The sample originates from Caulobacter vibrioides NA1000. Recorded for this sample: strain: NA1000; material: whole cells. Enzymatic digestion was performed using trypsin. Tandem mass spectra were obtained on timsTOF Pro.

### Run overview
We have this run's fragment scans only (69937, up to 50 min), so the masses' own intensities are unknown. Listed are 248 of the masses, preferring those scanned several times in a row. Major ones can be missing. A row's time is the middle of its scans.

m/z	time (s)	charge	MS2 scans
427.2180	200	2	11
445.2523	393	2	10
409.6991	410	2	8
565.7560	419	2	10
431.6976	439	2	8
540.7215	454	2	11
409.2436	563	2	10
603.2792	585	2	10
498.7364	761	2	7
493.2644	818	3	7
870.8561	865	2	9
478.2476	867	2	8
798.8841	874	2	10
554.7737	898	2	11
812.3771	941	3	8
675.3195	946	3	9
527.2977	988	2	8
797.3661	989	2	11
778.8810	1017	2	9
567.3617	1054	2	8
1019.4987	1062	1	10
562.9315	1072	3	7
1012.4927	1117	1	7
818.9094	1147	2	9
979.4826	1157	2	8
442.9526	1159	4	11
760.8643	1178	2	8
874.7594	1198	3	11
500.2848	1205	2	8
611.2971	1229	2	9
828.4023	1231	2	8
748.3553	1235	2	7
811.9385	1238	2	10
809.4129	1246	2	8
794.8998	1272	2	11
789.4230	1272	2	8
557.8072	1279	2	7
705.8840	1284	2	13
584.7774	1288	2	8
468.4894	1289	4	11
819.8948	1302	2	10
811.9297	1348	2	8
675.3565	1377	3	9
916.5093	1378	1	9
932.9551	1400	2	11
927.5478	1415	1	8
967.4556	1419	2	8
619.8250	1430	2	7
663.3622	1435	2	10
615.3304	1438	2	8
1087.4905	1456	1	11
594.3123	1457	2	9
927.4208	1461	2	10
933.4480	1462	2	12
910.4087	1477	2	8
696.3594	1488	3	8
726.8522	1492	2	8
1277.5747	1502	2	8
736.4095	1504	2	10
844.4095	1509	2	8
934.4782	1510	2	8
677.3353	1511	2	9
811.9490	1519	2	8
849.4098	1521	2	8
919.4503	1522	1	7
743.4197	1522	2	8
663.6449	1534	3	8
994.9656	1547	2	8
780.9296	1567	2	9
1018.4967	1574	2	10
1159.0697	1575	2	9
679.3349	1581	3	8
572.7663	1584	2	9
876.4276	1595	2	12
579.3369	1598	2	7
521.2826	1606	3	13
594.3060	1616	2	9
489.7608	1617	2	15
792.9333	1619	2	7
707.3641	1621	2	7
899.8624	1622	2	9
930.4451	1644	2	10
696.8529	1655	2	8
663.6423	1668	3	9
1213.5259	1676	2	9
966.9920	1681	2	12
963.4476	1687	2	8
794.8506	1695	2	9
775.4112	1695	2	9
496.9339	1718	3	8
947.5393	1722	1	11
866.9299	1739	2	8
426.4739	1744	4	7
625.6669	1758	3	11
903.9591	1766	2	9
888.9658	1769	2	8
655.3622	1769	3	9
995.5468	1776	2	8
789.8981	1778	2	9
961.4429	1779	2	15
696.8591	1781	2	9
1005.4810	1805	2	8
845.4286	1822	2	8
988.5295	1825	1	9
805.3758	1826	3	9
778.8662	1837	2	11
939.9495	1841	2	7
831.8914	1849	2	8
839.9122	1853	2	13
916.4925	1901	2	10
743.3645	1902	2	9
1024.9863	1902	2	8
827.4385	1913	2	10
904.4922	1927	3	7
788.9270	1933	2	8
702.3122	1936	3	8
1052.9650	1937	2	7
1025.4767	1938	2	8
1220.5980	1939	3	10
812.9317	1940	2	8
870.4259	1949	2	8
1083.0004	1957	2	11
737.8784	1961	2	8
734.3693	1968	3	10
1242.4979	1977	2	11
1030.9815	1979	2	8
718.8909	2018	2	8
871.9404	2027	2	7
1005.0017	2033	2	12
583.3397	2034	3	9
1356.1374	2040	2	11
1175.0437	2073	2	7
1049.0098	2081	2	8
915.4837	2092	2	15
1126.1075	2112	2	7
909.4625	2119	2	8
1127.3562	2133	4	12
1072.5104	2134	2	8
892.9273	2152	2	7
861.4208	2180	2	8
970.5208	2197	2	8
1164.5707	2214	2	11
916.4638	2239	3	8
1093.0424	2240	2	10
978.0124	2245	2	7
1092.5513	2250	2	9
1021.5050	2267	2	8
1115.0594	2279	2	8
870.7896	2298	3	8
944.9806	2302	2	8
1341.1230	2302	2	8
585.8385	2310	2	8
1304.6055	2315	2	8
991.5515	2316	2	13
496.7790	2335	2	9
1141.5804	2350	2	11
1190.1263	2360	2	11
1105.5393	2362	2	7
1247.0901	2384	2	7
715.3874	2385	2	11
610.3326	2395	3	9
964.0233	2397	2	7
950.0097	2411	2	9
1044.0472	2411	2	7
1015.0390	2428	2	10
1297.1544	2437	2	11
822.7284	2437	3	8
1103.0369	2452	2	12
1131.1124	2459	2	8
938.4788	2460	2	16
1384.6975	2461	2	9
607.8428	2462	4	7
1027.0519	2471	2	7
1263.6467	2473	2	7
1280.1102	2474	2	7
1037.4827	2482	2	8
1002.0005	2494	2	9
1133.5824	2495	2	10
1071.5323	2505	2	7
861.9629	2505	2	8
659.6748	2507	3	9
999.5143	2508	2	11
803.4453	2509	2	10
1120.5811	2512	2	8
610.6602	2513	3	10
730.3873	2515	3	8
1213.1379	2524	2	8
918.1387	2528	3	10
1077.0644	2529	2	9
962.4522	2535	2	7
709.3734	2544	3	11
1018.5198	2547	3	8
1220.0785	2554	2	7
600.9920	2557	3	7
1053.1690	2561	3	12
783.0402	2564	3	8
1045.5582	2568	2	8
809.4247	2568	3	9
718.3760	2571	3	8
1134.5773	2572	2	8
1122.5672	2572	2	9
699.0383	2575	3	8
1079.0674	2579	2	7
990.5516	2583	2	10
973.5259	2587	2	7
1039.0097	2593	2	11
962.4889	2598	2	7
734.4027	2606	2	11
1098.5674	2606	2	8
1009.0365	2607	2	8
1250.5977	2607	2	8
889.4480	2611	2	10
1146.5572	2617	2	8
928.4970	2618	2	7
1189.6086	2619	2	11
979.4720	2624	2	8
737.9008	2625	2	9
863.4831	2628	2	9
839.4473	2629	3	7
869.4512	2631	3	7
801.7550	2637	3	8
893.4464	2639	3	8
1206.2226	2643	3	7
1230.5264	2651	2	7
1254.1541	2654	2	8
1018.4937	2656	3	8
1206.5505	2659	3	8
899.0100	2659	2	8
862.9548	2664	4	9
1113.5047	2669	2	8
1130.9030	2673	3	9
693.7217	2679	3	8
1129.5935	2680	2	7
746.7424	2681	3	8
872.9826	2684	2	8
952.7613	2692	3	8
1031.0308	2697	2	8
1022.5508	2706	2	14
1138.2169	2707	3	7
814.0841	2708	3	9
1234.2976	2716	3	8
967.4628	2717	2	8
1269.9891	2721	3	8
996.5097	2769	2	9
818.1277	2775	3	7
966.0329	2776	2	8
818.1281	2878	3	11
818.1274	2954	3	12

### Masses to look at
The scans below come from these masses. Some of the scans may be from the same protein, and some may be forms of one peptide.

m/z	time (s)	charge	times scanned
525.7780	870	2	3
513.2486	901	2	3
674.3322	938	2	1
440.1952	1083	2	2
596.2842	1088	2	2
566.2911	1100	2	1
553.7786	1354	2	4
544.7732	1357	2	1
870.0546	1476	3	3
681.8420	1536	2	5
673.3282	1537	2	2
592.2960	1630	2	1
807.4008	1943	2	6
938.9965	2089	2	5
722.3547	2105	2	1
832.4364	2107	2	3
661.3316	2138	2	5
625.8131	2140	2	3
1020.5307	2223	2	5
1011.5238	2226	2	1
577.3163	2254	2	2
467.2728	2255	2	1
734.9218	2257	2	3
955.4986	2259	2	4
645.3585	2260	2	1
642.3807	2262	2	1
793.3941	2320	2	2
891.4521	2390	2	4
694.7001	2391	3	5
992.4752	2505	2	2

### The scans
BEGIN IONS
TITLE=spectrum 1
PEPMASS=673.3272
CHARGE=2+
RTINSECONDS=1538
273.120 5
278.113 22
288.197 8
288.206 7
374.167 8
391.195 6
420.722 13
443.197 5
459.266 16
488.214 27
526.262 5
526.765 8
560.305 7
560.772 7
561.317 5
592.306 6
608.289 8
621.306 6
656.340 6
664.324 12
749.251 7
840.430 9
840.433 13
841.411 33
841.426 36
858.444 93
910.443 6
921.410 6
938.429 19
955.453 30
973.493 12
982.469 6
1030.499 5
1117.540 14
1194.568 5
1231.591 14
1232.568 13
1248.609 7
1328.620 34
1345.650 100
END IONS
Annotation: 288.206 (y2), 459.266 (y4), 560.305 (y5), 858.444 (y8), 955.453 (y9), 278.113 (b2), 391.195 (b3), 488.214 (b4), 656.340 (y6-18), 840.433 (y8-18), 841.411 (y8-17), 420.722 (y8-18^2), 938.429 (y9-17), 526.262 (y10-17^2), 374.167 (b3-17), 664.324 (precursor-18^2), 1345.650 (precursor), 273.120 (internal-NTG)
Peptide matches: {"YNIN[Ammonia-loss]PSNTGNLR": 0.75}

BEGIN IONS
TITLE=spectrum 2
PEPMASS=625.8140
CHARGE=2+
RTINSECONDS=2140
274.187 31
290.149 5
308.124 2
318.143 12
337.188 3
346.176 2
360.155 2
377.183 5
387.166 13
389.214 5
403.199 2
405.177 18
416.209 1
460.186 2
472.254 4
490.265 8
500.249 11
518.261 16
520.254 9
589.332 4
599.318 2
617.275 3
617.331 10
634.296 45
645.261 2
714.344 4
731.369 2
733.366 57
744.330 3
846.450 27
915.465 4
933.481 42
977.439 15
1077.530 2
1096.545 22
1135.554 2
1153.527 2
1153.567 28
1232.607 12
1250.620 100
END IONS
Annotation: 274.187 (y2), 389.214 (y3), 520.254 (y4), 634.296 (y5), 733.366 (y6), 846.450 (y7), 933.481 (y8), 1096.545 (y9), 1153.567 (y10), 318.143 (b3), 405.177 (b4), 518.261 (b5), 617.331 (b6), 731.369 (b7), 977.439 (b9), 617.275 (y5-17), 915.465 (y8-18), 1135.554 (y10-18), 387.166 (b4-18), 500.249 (b5-18), 599.318 (b6-18), 714.344 (b7-17), 290.149 (a3), 377.183 (a4), 490.265 (a5), 589.332 (a6), 1250.620 (precursor), 308.124 (internal-GYS), 460.186 (internal-VNMD)
Peptide matches: {"PGYSLVNMDVR": 0.99}

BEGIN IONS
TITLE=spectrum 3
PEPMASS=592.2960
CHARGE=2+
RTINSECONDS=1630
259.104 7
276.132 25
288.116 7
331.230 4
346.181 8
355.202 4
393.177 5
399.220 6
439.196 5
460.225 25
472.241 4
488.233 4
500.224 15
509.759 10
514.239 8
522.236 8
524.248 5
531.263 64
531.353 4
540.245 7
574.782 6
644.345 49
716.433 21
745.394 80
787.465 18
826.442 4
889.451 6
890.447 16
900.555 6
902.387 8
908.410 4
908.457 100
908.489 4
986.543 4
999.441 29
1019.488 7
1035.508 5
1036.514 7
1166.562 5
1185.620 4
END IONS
Annotation: 346.181 (y4), 460.225 (y5), 531.263 (y6), 644.345 (y7), 745.394 (y8), 908.457 (y9), 1036.514 (y10), 276.132 (b2), 439.196 (b3), 540.245 (b4), 514.239 (y6-17), 890.447 (y9-18), 1019.488 (y10-17), 509.759 (y10-18^2), 259.104 (b2-17), 522.236 (b4-18), 393.177 (internal-QYT)
Peptide matches: {"FQYTLANGGGR": 0.99}

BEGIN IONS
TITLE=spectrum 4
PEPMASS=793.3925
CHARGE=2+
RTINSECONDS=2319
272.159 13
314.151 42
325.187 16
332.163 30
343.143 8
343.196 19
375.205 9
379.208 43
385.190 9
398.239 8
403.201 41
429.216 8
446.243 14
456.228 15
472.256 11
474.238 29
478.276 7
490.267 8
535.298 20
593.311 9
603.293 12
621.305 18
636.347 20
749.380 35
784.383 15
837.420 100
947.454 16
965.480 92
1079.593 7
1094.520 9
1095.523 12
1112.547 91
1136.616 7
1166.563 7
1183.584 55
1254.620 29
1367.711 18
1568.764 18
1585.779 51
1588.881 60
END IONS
Annotation: 379.208 (y3), 478.276 (y4), 535.298 (y5), 636.347 (y6), 837.420 (y8), 965.480 (y9), 1112.547 (y10), 1183.584 (y11), 1254.620 (y12), 1367.711 (y13), 332.163 (b3), 403.201 (b4), 474.238 (b5), 621.305 (b6), 1095.523 (y10-17), 1166.563 (y11-17), 314.151 (b3-18), 385.190 (b4-18), 456.228 (b5-18), 603.293 (b6-18), 375.205 (a4), 446.243 (a5), 593.311 (a6), 784.383 (precursor-18^2), 1585.779 (precursor), 272.159 (internal-SLA), 343.196 (internal-SLAA)
Peptide matches: {"MSLAAFQSNTGVGFR": 0.99}

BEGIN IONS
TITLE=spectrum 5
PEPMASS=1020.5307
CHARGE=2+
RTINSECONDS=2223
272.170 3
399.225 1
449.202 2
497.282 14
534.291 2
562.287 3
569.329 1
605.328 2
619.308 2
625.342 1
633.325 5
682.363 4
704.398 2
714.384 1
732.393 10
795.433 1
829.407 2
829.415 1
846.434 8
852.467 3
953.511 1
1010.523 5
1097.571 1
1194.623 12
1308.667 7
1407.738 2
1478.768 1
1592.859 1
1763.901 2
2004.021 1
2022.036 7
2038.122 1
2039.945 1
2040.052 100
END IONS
Annotation: 272.170 (y2), 497.282 (y5), 625.342 (y6), 682.363 (y7), 852.467 (y9), 953.511 (y10), 1010.523 (y11), 1097.571 (y12), 1194.623 (y13), 1308.667 (y14), 1407.738 (y15), 1478.768 (y16), 1763.901 (y19), 449.202 (b4), 562.287 (b5), 633.325 (b6), 732.393 (b7), 846.434 (b8), 714.384 (b7-18), 829.407 (b8-17), 534.291 (a5), 605.328 (a6), 704.398 (a7), 2040.052 (precursor), 399.225 (internal-LGDL)
Peptide matches: {"YLGDLAVNPSGTGLGQPGAPR": 0.99}

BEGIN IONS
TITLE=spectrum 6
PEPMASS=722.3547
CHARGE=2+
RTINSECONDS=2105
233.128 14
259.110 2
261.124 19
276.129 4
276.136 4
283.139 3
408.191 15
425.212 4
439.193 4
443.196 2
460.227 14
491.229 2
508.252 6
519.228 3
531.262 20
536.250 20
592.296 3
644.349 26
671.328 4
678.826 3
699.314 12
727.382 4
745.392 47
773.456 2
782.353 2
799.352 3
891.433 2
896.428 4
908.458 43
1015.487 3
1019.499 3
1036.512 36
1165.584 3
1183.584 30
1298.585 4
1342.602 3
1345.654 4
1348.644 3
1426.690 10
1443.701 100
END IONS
Compared with scan 3, this peptide measures about 260.12 Da heavier. The peaks in common include that scan's y5, y6, y7, y8, y9 and y10. Shifted by that mass: scan 3's b2 to 536.250 (b4 here), b3 to 699.314 (b5 here).
Annotation: 460.227 (y5), 531.262 (y6), 644.349 (y7), 745.392 (y8), 908.458 (y9), 1036.512 (y10), 1183.584 (y11), 592.296 (y11^2), 261.124 (b2), 408.191 (b3), 536.250 (b4), 699.314 (b5), 443.196 (y5-17), 727.382 (y8-18), 891.433 (y9-17), 1019.499 (y10-17), 1165.584 (y11-18), 519.228 (b4-17), 782.353 (b6-18), 896.428 (b7-17), 233.128 (a2), 508.252 (a4), 1443.701 (precursor), 276.136 (internal-FQ)
Peptide matches: {"PYFQYTLANGGGR": 0.99}

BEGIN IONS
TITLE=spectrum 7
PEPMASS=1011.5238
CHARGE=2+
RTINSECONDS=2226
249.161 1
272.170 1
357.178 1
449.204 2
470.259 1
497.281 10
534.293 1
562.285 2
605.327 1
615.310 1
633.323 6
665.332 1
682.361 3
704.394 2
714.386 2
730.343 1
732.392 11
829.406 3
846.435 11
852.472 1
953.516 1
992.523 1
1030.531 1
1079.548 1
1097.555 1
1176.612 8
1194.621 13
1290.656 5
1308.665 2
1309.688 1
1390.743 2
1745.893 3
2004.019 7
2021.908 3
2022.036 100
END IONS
Annotation: 272.170 (y2), 497.281 (y5), 682.361 (y7), 852.472 (y9), 953.516 (y10), 1079.548 (y12), 1176.612 (y13), 1290.656 (y14), 1745.893 (y19), 449.204 (b4), 562.285 (b5), 633.323 (b6), 732.392 (b7), 846.435 (b8), 665.332 (y7-17), 992.523 (y11-18), 615.310 (b6-18), 714.386 (b7-18), 829.406 (b8-17), 249.161 (a2), 534.293 (a5), 605.327 (a6), 704.394 (a7), 2022.036 (precursor), 357.178 (internal-GDLA)
Peptide matches: {"YLGDLAVNPS[Dehydrated]GTGLGQPGAPR": 0.45, "YLGDLAVNPSGT[Dehydrated]GLGQPGAPR": 0.30}

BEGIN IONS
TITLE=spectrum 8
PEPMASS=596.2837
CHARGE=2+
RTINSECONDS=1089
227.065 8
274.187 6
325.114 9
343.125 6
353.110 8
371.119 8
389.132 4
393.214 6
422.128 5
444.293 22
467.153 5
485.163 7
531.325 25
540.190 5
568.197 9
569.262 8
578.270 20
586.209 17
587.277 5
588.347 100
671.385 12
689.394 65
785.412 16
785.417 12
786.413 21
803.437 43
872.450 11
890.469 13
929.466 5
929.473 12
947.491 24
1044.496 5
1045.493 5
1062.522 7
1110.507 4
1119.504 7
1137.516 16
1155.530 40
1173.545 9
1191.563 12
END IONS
Annotation: 274.187 (y2), 444.293 (y4), 531.325 (y5), 588.347 (y6), 689.394 (y7), 803.437 (y8), 890.469 (y9), 947.491 (y10), 1062.522 (y11), 389.132 (b4), 671.385 (y7-18), 786.413 (y8-17), 393.214 (y8-18^2), 929.473 (y10-18), 1045.493 (y11-17), 227.065 (b2-18), 371.119 (b4-18), 485.163 (b5-18), 586.209 (b6-18), 587.277 (precursor-18^2), 1191.563 (precursor)
Peptide matches: {"EDGSNTGSGLVR": 0.99}

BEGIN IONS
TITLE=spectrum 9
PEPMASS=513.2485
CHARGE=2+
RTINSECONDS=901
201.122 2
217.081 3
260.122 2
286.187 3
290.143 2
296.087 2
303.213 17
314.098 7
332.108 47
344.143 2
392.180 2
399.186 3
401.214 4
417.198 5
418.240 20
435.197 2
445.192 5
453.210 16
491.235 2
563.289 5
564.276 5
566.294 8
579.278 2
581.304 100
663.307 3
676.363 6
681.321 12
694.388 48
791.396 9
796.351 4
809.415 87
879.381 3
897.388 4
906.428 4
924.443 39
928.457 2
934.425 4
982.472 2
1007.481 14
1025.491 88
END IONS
Annotation: 303.213 (y2), 418.240 (y3), 581.304 (y4), 694.388 (y5), 809.415 (y6), 924.443 (y7), 217.081 (b2), 332.108 (b3), 445.192 (b4), 879.381 (b7), 286.187 (y2-17), 401.214 (y3-17), 563.289 (y4-18), 564.276 (y4-17), 791.396 (y6-18), 906.428 (y7-18), 314.098 (b3-18), 417.198 (a4), 1025.491 (precursor), 344.143 (internal-DDL), 392.180 (internal-DLY), 435.197 (internal-YDR)
Peptide matches: {"TDDLYDRK": 0.99}

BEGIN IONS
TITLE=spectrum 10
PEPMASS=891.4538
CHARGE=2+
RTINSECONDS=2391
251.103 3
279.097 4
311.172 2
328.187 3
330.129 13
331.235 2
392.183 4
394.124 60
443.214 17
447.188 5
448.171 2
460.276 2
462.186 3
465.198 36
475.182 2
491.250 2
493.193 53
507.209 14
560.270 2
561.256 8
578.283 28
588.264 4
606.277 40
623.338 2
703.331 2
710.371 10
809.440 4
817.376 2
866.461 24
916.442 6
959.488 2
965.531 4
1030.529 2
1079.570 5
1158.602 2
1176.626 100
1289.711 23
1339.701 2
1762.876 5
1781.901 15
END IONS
Annotation: 331.235 (y3), 460.276 (y4), 623.338 (y5), 710.371 (y6), 809.440 (y7), 866.461 (y8), 965.531 (y9), 1079.570 (y10), 1176.626 (y11), 1289.711 (y12), 279.097 (b2), 394.124 (b3), 493.193 (b4), 606.277 (b5), 703.331 (b6), 817.376 (b7), 916.442 (b8), 475.182 (b4-18), 588.264 (b5-18), 251.103 (a2), 465.198 (a4), 578.283 (a5), 1781.901 (precursor), 311.172 (internal-PNV), 328.187 (internal-DVL), 330.129 (internal-DDV), 443.214 (internal-DDVL)
Peptide matches: {"YDDVLPNVGVSYELAK": 0.99}

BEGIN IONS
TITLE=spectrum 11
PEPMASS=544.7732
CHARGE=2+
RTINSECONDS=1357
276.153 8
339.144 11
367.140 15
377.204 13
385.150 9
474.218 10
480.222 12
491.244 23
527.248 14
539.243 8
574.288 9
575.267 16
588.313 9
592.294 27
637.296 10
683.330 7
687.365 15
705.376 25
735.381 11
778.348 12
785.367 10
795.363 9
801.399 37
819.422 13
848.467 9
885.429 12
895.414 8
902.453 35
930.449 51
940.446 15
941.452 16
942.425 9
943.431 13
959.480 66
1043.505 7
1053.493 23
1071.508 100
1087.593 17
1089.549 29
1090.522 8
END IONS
Annotation: 276.153 (y2), 377.204 (y3), 491.244 (y4), 592.294 (y5), 705.376 (y6), 819.422 (y7), 902.453 (y8), 942.425 (b8), 474.218 (y4-17), 574.288 (y5-18), 575.267 (y5-17), 687.365 (y6-18), 801.399 (y7-18), 885.429 (y8-17), 367.140 (b3-17), 480.222 (b4-17), 795.363 (b7-18)
Peptide matches: {"WT[Dehydrated]NLTNTEK": 0.85}

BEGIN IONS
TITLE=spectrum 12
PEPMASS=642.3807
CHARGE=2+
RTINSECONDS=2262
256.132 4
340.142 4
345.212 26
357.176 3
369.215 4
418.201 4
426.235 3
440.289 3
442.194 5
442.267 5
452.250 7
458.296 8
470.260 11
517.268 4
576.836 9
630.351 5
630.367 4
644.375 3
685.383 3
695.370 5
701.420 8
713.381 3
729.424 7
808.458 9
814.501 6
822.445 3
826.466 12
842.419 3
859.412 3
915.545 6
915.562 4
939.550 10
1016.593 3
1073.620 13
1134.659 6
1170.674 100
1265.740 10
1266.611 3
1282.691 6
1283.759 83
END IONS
Annotation: 345.212 (y3), 458.296 (y4), 701.420 (y7), 814.501 (y8), 915.545 (y9), 1016.593 (y10), 1073.620 (y11), 1170.674 (y12), 369.215 (b4), 470.260 (b5), 826.466 (b9), 939.550 (b10), 440.289 (y4-18), 576.836 (y12-18^2), 452.250 (b5-18), 808.458 (b9-18), 442.267 (a5), 1283.759 (precursor), 357.176 (internal-PGTT)
Peptide matches: {"IPGTTLGSVLPTK": 0.99}

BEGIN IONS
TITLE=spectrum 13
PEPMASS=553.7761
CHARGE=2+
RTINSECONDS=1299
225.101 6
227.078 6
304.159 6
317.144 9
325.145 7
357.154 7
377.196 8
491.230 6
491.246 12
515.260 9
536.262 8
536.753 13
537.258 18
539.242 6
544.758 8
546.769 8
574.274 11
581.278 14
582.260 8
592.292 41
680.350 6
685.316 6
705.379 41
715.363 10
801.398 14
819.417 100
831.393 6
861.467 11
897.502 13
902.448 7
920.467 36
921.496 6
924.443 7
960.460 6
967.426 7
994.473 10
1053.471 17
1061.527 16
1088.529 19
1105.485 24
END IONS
Against scan 11, the neutral mass is about 18.01 Da heavier. The peaks in common include that scan's y3, y4, y5, y6 and y7. Shifted by that mass: scan 11's y8 to 920.467.
Annotation: 377.196 (y3), 491.246 (y4), 592.292 (y5), 705.379 (y6), 819.417 (y7), 920.467 (y8), 515.260 (b4), 831.393 (b7), 574.274 (y5-18), 801.398 (y7-18), 902.448 (y8-18), 317.144 (internal-TNT)
Peptide matches: {"WTNLTNTEK": 0.99}

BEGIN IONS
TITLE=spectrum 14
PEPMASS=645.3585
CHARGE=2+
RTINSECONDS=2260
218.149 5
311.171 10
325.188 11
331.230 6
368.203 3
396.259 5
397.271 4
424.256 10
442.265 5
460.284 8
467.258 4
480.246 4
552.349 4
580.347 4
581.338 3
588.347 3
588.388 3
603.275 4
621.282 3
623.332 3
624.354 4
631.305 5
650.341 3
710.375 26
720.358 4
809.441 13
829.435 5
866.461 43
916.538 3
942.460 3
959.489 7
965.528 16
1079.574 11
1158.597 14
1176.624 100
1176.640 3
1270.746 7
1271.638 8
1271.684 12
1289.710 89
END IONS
Compared with scan 10, this peptide measures about 492.19 Da lighter. Shared peaks include scan 10's y4, y5, y6, y7, y8, y9, y10 and y11. Moved by the same mass: that scan's b7 to 325.188 (b3 here), b8 to 424.256 (b4 here).
Annotation: 218.149 (y2), 331.230 (y3), 460.284 (y4), 623.332 (y5), 710.375 (y6), 809.441 (y7), 866.461 (y8), 965.528 (y9), 1079.574 (y10), 1176.624 (y11), 325.188 (b3), 424.256 (b4), 580.347 (b6), 959.489 (b9), 442.265 (y4-18), 1158.597 (y11-18), 650.341 (b7-17), 942.460 (b9-17), 396.259 (a4), 552.349 (a6), 1289.710 (precursor), 311.171 (internal-PNV), 467.258 (internal-PNVGV)
Peptide matches: {"LPNVGVSYELAK": 0.99}

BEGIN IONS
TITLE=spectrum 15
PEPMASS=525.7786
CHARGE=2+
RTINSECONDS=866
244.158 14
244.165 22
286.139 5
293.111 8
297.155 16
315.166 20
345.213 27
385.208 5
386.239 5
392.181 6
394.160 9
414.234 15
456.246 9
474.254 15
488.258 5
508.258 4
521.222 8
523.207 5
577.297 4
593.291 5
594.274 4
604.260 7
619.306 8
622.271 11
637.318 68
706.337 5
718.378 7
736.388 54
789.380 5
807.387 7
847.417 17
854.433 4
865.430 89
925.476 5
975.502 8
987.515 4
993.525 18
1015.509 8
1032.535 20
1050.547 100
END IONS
Annotation: 244.165 (y2), 345.213 (y3), 474.254 (y4), 637.318 (y5), 736.388 (y6), 865.430 (y7), 993.525 (y8), 315.166 (b3), 414.234 (b4), 577.297 (b5), 706.337 (b6), 807.387 (b7), 456.246 (y4-18), 619.306 (y5-18), 718.378 (y6-18), 847.417 (y7-18), 488.258 (y8-18^2), 297.155 (b3-18), 789.380 (b7-18), 386.239 (a4), 1050.547 (precursor), 293.111 (internal-YE), 392.181 (internal-EVY), 394.160 (internal-YET), 521.222 (internal-EVYE)
Peptide matches: {"GKEVYETPK": 0.99}

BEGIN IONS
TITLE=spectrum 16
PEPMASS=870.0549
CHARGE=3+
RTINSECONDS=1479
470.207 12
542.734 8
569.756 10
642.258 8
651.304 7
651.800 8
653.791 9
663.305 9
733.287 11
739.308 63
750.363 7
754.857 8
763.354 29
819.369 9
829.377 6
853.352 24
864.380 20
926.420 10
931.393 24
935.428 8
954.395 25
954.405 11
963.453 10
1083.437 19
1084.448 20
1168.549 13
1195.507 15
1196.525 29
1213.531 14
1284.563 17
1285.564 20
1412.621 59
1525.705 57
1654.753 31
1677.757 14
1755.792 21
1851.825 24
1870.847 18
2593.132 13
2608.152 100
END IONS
Annotation: 470.207 (y3), 642.258 (y5), 739.308 (y6), 853.352 (y7), 954.395 (y8), 1083.437 (y9), 1196.525 (y10), 1677.757 (y16), 733.287 (b6), 931.393 (b8), 1213.531 (b12), 1284.563 (b13), 1412.621 (b14), 1525.705 (b15), 763.354 (b15^2), 1654.753 (b16), 1755.792 (b17), 935.428 (b18^2), 653.791 (y11-18^2), 569.756 (b11-18^2), 1195.507 (b12-18), 819.369 (b16-17^2), 1851.825 (b18-18), 926.420 (b18-18^2), 864.380 (precursor-17^3), 2608.152 (precursor), 1084.448 (y9 M+1), 1285.564 (b13 M+1)
Peptide matches: {"EDTC[Carbamidomethyl]ARPTPGAGAQIETNPGN[Deamidated]C[Carbamidomethyl]YK": 0.90}

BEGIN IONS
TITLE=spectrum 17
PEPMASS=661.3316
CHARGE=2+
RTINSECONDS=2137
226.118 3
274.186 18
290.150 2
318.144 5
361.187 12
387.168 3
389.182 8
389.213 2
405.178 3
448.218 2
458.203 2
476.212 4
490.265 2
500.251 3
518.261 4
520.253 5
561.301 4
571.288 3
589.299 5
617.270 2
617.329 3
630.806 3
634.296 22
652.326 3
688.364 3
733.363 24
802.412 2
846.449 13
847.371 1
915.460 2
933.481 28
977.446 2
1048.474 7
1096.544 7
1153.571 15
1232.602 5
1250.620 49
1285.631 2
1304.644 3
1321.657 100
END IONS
Against scan 2, this peptide measures about 71.04 Da heavier. The peaks in common include scan 2's y3, y4, y5, y6, y7, y8, y9 and y10. Moved by the same mass: scan 2's b3 to 389.182 (b4 here), b4 to 476.212 (b5 here), b5 to 589.299 (b6 here), b6 to 688.364 (b7 here), b7 to 802.412 (b8 here).
Annotation: 274.186 (y2), 389.213 (y3), 520.253 (y4), 634.296 (y5), 733.363 (y6), 846.449 (y7), 933.481 (y8), 1096.544 (y9), 1153.571 (y10), 1250.620 (y11), 226.118 (b3), 389.182 (b4), 476.212 (b5), 589.299 (b6), 688.364 (b7), 802.412 (b8), 1048.474 (b10), 617.270 (y5-17), 915.460 (y8-18), 1232.602 (y11-18), 458.203 (b5-18), 571.288 (b6-18), 361.187 (a4), 448.218 (a5), 561.301 (a6), 652.326 (precursor-18^2), 1321.657 (precursor), 318.144 (internal-PGY), 405.178 (internal-PGYS), 518.261 (internal-PGYSL), 617.329 (internal-PGYSLV)
Peptide matches: {"APGYSLVNMDVR": 0.99}

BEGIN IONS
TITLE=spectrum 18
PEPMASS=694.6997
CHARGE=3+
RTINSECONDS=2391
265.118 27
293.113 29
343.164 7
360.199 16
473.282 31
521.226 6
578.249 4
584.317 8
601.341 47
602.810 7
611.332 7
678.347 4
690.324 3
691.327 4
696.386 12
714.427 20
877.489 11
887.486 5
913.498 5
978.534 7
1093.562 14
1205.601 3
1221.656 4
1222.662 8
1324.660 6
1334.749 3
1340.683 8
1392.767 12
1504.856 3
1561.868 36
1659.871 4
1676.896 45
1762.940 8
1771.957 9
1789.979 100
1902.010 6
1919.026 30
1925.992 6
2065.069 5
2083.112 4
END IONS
Annotation: 360.199 (y3), 473.282 (y4), 601.341 (y5), 714.427 (y6), 877.489 (y7), 978.534 (y8), 1093.562 (y9), 1221.656 (y10), 611.332 (y10^2), 1334.749 (y11), 696.386 (y12^2), 1504.856 (y13), 1561.868 (y14), 1676.896 (y15), 1789.979 (y16), 1919.026 (y17), 293.113 (b2), 521.226 (b4), 578.249 (b5), 691.327 (b6), 1205.601 (b11), 584.317 (y5-17), 1659.871 (y15-17), 1771.957 (y16-18), 1902.010 (y17-17), 265.118 (a2), 343.164 (internal-DGLG)
Peptide matches: {"YELDGLGLKDTYLQINAR": 0.99}

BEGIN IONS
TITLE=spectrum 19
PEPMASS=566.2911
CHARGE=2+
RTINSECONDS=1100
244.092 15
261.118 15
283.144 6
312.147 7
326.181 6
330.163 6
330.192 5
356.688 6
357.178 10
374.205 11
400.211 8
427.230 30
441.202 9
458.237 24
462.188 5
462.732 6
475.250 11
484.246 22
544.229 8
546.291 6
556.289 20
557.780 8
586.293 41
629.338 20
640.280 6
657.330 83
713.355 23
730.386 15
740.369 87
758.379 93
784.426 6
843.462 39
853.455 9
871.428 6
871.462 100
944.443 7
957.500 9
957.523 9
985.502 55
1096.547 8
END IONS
Annotation: 261.118 (y2), 374.205 (y3), 475.250 (y4), 546.291 (y5), 458.237 (b4), 586.293 (b5), 657.330 (b6), 758.379 (b7), 871.462 (b8), 985.502 (b9), 244.092 (y2-17), 357.178 (y3-17), 441.202 (b4-17), 740.369 (b7-18), 853.455 (b8-18), 427.230 (b8-18^2), 484.246 (b9-18^2), 629.338 (a6), 730.386 (a7), 843.462 (a8), 557.780 (precursor-17^2)
Peptide matches: {"DRVSQATLNQ": 0.99}

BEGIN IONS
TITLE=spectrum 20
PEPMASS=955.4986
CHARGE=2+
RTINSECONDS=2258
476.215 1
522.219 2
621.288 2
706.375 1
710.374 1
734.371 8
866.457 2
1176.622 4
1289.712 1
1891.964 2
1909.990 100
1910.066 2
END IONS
Compared with scan 10, this peptide measures about 128.09 Da heavier. Recurring here: that scan's y6, y8, y11 and y12. Moved by the same mass: that scan's b3 to 522.219 (b4 here), b4 to 621.288 (b5 here), b5 to 734.371 (b6 here).
Annotation: 710.374 (y6), 866.457 (y8), 1176.622 (y11), 1289.712 (y12), 522.219 (b4), 621.288 (b5), 734.371 (b6), 706.375 (a6), 1909.990 (precursor)
Peptide matches: {"KYDDVLPNVGVSYELAK": 0.90}

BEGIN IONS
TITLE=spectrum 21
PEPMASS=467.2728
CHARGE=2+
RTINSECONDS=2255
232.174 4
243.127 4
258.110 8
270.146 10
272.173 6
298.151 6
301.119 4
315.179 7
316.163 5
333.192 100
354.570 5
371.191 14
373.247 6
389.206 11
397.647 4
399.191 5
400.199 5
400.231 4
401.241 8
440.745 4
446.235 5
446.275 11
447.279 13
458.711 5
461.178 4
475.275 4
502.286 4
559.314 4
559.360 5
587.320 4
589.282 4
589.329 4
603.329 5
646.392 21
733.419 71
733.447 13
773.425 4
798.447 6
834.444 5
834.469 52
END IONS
Annotation: 333.192 (y2), 446.275 (y3), 559.360 (y4), 646.392 (y5), 733.419 (y6), 834.469 (y7), 315.179 (y2-18), 316.163 (y2-17), 270.146 (b3-18), 401.241 (internal-SSLI)
Peptide matches: {"VTSSLIWK": 0.99}

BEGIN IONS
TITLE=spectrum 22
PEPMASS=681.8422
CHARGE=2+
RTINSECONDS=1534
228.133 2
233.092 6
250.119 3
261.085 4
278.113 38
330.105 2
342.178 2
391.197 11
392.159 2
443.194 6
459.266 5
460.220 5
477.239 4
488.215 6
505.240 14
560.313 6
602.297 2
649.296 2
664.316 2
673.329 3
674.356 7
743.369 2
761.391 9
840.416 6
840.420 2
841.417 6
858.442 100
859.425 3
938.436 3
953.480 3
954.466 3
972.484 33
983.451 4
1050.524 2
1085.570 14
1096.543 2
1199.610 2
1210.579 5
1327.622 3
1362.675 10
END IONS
Annotation: 459.266 (y4), 560.313 (y5), 674.356 (y6), 761.391 (y7), 858.442 (y8), 972.484 (y9), 1085.570 (y10), 1199.610 (y11), 278.113 (b2), 391.197 (b3), 505.240 (b4), 602.297 (b5), 841.417 (y8-17), 954.466 (y9-18), 261.085 (b2-17), 488.215 (b4-17), 250.119 (a2), 673.329 (precursor-17^2), 1362.675 (precursor), 228.133 (internal-NI), 342.178 (internal-NIN)
Peptide matches: {"YNINPSNTGNLR": 0.99}

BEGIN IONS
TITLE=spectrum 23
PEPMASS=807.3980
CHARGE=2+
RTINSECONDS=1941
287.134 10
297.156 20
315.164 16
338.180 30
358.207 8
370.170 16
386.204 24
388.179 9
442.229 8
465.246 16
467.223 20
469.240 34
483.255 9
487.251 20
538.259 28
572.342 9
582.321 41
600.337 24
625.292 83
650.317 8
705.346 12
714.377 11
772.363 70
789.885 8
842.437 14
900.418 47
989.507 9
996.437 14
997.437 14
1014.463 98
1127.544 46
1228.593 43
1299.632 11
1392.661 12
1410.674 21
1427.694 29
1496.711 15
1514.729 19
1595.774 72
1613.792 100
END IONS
Annotation: 338.180 (y2), 467.223 (y3), 538.259 (y4), 625.292 (y5), 772.363 (y6), 900.418 (y7), 1014.463 (y8), 1127.544 (y9), 1228.593 (y10), 1299.632 (y11), 650.317 (y11^2), 1427.694 (y12), 1514.729 (y13), 315.164 (b3), 386.204 (b4), 487.251 (b5), 600.337 (b6), 714.377 (b7), 842.437 (b8), 989.507 (b9), 997.437 (y8-17), 1410.674 (y12-17), 705.346 (y12-18^2), 1496.711 (y13-18), 297.156 (b3-18), 469.240 (b5-18), 582.321 (b6-18), 358.207 (a4), 572.342 (a6), 1613.792 (precursor), 287.134 (internal-SQA), 388.179 (internal-SQAT)
Peptide matches: {"VSQATLNQFSAEYR": 0.99}

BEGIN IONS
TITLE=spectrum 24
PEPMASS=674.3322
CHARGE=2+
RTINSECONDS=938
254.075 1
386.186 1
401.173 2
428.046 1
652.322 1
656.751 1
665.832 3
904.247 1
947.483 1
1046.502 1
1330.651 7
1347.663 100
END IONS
Annotation: 947.483 (y10), 401.173 (b3), 665.832 (precursor-17^2), 1347.663 (precursor)
Peptide matches: {"REDGSNTGSGLVR": 0.50}

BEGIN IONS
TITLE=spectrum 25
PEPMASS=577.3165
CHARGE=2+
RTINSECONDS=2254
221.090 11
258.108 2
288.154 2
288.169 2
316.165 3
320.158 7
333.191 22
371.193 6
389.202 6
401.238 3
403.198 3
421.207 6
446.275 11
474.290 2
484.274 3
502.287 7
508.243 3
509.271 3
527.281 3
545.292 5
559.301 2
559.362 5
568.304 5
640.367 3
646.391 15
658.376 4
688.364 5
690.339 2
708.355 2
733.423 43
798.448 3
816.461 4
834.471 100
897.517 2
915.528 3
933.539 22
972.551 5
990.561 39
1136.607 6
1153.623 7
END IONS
Compared with scan 21, the neutral mass is about 220.09 Da heavier. Shared peaks include scan 21's y2, y3, y4, y5, y6 and y7.
Annotation: 333.191 (y2), 446.275 (y3), 559.362 (y4), 646.391 (y5), 733.423 (y6), 834.471 (y7), 933.539 (y8), 990.561 (y9), 221.090 (b2), 320.158 (b3), 421.207 (b4), 508.243 (b5), 708.355 (b7), 316.165 (y2-17), 816.461 (y7-18), 915.528 (y8-18), 972.551 (y9-18), 403.198 (b4-18), 690.339 (b7-18), 568.304 (precursor-18^2), 1153.623 (precursor), 288.154 (internal-VTS), 389.202 (internal-TSSL), 401.238 (internal-SSLI)
Peptide matches: {"YGVTSSLIWK": 0.99}

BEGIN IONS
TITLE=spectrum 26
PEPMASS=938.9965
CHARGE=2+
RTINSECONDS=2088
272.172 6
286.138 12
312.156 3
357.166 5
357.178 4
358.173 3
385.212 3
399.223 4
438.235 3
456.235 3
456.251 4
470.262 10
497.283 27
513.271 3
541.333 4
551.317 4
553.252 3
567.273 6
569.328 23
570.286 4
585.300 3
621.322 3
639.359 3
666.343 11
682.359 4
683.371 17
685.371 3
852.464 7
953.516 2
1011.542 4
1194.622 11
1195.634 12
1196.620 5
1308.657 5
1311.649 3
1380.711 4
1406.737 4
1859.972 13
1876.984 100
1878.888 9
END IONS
Compared with scan 5, the neutral mass is about 163.07 Da lighter. Recurring here: that scan's y2, y5, y7, y9, y10, y13 and y14. Moved by the same mass: that scan's b4 to 286.138 (b3 here), b5 to 399.223 (b4 here), b6 to 470.262 (b5 here), b7 to 569.328 (b6 here), b8 to 683.371 (b7 here).
Annotation: 272.172 (y2), 497.283 (y5), 682.359 (y7), 852.464 (y9), 953.516 (y10), 1194.622 (y13), 1308.657 (y14), 286.138 (b3), 399.223 (b4), 470.262 (b5), 569.328 (b6), 683.371 (b7), 1195.634 (b13), 1380.711 (b15), 551.317 (b6-18), 666.343 (b7-17), 541.333 (a6), 1876.984 (precursor), 357.178 (internal-GDLA)
Peptide matches: {"LGDLAVNPSGTGLGQPGAPR": 0.99}

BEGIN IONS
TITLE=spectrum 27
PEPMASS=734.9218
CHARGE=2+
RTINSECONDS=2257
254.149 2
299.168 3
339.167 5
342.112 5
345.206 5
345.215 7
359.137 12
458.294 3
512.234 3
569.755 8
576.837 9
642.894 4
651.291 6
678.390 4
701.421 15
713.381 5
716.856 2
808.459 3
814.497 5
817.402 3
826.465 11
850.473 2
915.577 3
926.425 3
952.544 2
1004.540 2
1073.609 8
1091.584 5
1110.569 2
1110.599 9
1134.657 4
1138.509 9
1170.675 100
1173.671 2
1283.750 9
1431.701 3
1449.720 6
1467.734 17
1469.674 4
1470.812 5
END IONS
Against scan 12, the neutral mass is about 185.08 Da heavier. Recurring here: that scan's y3, y4, y7, y8, y11 and y12.
Annotation: 345.215 (y3), 458.294 (y4), 701.421 (y7), 814.497 (y8), 1073.609 (y11), 1170.675 (y12), 1283.750 (y13), 299.168 (b3), 576.837 (y12-18^2)
Peptide matches: {"ANIPGTTLGSVLPTK": 0.99}

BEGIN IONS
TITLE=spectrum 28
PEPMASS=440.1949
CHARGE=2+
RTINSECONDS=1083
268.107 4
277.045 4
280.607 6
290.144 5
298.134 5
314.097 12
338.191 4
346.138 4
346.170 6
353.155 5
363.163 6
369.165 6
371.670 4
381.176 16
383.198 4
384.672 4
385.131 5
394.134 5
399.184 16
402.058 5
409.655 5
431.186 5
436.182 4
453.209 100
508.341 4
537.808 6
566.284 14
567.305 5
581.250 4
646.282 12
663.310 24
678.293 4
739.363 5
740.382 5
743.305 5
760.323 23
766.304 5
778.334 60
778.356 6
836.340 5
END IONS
Annotation: 290.144 (y2), 453.209 (y3), 566.284 (y4), 663.310 (y5), 778.334 (y6), 314.097 (b3), 436.182 (y3-17), 646.282 (y5-17), 760.323 (y6-18), 431.186 (precursor-18^2)
Peptide matches: {"TDD[Dehydrated]LYDR": 0.90}

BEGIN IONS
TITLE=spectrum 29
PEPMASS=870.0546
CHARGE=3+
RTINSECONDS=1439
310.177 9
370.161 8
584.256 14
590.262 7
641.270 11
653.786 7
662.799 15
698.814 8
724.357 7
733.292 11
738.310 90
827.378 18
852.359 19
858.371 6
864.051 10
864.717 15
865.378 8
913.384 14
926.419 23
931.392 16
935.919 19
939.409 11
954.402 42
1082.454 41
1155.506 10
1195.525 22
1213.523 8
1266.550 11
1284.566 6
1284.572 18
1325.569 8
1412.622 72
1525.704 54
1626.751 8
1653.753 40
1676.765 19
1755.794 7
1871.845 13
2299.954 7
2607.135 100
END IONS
Annotation: 310.177 (y2), 641.270 (y5), 852.359 (y7), 1082.454 (y9), 1676.765 (y16), 733.292 (b6), 931.392 (b8), 1213.523 (b12), 1284.566 (b13), 1412.622 (b14), 1525.704 (b15), 1755.794 (b17), 653.786 (y11-17^2), 913.384 (b8-18), 1266.550 (b13-18), 926.419 (b18-18^2), 864.051 (precursor-17^3), 2607.135 (precursor)
Peptide matches: {"EDTC[Carbamidomethyl]ARPTPGAGAQIETNPGNC[Carbamidomethyl]YK isolated at M+1": 0.90}

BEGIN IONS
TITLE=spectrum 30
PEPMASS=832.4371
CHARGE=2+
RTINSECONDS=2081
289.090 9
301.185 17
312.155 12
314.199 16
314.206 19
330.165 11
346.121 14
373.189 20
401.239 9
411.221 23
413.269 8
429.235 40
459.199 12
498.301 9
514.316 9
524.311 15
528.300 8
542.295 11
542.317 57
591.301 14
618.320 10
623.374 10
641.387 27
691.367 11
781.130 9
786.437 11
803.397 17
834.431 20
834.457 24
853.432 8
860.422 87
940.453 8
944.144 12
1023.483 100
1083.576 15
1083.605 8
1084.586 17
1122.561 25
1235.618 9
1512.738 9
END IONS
Annotation: 803.397 (y7), 860.422 (y8), 1023.483 (y9), 1122.561 (y10), 618.320 (y11^2), 330.165 (b3), 429.235 (b4), 542.317 (b5), 641.387 (b6), 312.155 (b3-18), 411.221 (b4-18), 524.311 (b5-18), 623.374 (b6-18), 786.437 (b7-18), 401.239 (a4), 314.206 (internal-TVL)
Peptide matches: {"LDTVLVYGPNTTNTR": 0.90}

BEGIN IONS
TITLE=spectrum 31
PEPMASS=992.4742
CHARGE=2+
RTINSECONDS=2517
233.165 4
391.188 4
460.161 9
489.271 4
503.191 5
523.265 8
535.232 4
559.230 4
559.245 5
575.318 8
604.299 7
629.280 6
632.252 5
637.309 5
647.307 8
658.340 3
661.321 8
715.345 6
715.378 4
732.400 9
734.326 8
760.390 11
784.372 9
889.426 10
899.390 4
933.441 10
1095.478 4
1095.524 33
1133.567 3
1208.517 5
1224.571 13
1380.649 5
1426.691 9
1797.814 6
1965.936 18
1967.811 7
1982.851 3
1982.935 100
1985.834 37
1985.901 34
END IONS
Annotation: nothing assigned
Peptide matches: no reliable match

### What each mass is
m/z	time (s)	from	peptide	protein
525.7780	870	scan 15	GKEVYETPK	TonB-dependent receptor (A0A0H3C4Q2)
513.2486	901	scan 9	TDDLYDRK	TonB-dependent receptor (A0A0H3C4Q2)
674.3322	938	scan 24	REDGSNTGSGLVR (only a guess)	TonB-dependent receptor (A0A0H3C4Q2), if the peptide is right
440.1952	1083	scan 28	TDD[Dehydrated]LYDR	TonB-dependent receptor (A0A0H3C4Q2)
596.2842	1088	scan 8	EDGSNTGSGLVR	TonB-dependent receptor (A0A0H3C4Q2)
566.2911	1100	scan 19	DRVSQATLNQ	TonB-dependent receptor (A0A0H3C4Q2)
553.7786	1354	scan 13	WTNLTNTEK	TonB-dependent receptor (A0A0H3C4Q2)
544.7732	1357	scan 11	WT[Dehydrated]NLTNTEK	TonB-dependent receptor (A0A0H3C4Q2)
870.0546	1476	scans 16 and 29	EDTC[Carbamidomethyl]ARPTPGAGAQIETNPGNC[Carbamidomethyl]YK isolated at M+1	TonB-dependent receptor (A0A0H3C4Q2)
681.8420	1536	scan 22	YNINPSNTGNLR	TonB-dependent receptor (A0A0H3C4Q2)
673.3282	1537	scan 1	YNIN[Ammonia-loss]PSNTGNLR (uncertain)	TonB-dependent receptor (A0A0H3C4Q2), if the peptide is right
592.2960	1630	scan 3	FQYTLANGGGR	TonB-dependent receptor (A0A0H3C4Q2)
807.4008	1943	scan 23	VSQATLNQFSAEYR	TonB-dependent receptor (A0A0H3C4Q2)
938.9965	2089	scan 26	LGDLAVNPSGTGLGQPGAPR	TonB-dependent receptor (A0A0H3C4Q2)
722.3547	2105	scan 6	PYFQYTLANGGGR	TonB-dependent receptor (A0A0H3C4Q2)
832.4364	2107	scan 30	LDTVLVYGPNTTNTR	TonB-dependent receptor (A0A0H3C4Q2)
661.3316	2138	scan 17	APGYSLVNMDVR	TonB-dependent receptor (A0A0H3C4Q2)
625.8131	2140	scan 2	PGYSLVNMDVR	TonB-dependent receptor (A0A0H3C4Q2)
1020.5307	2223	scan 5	YLGDLAVNPSGTGLGQPGAPR	TonB-dependent receptor (A0A0H3C4Q2)
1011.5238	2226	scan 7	YLGDLAVNPS[Dehydrated]GTGLGQPGAPR (only a guess)	TonB-dependent receptor (A0A0H3C4Q2), if the peptide is right
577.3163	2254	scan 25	YGVTSSLIWK	TonB-dependent receptor (A0A0H3C4Q2)
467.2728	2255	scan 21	VTSSLIWK	TonB-dependent receptor (A0A0H3C4Q2)
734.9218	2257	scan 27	ANIPGTTLGSVLPTK	TonB-dependent receptor (A0A0H3C4Q2)
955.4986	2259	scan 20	KYDDVLPNVGVSYELAK	TonB-dependent receptor (A0A0H3C4Q2)
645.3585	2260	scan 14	LPNVGVSYELAK	TonB-dependent receptor (A0A0H3C4Q2)
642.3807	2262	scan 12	IPGTTLGSVLPTK	TonB-dependent receptor (A0A0H3C4Q2)
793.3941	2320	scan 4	MSLAAFQSNTGVGFR	TonB-dependent receptor (A0A0H3C4Q2)
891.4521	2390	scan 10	YDDVLPNVGVSYELAK	TonB-dependent receptor (A0A0H3C4Q2)
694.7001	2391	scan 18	YELDGLGLKDTYLQINAR	TonB-dependent receptor (A0A0H3C4Q2)
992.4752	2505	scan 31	unknown	-

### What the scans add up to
- Scans 2, 3, 4, 5, 6, 8, 9, 10, 11, 12, 13, 14, 15, 16, 17, 18, 19, 20, 21, 22, 23, 25, 26, 27, 28, 29 and 30: 25 peptides of TonB-dependent receptor (CCNA_00210, A0A0H3C4Q2). These scans cover residues 261-311, 328-340, 345-356, 373-387, 389-398, 457-472, 548-564, 581-588, 677-700, 728-766 and 773-793 of its 803 residues. Scans 1, 7 and 24 may belong here too.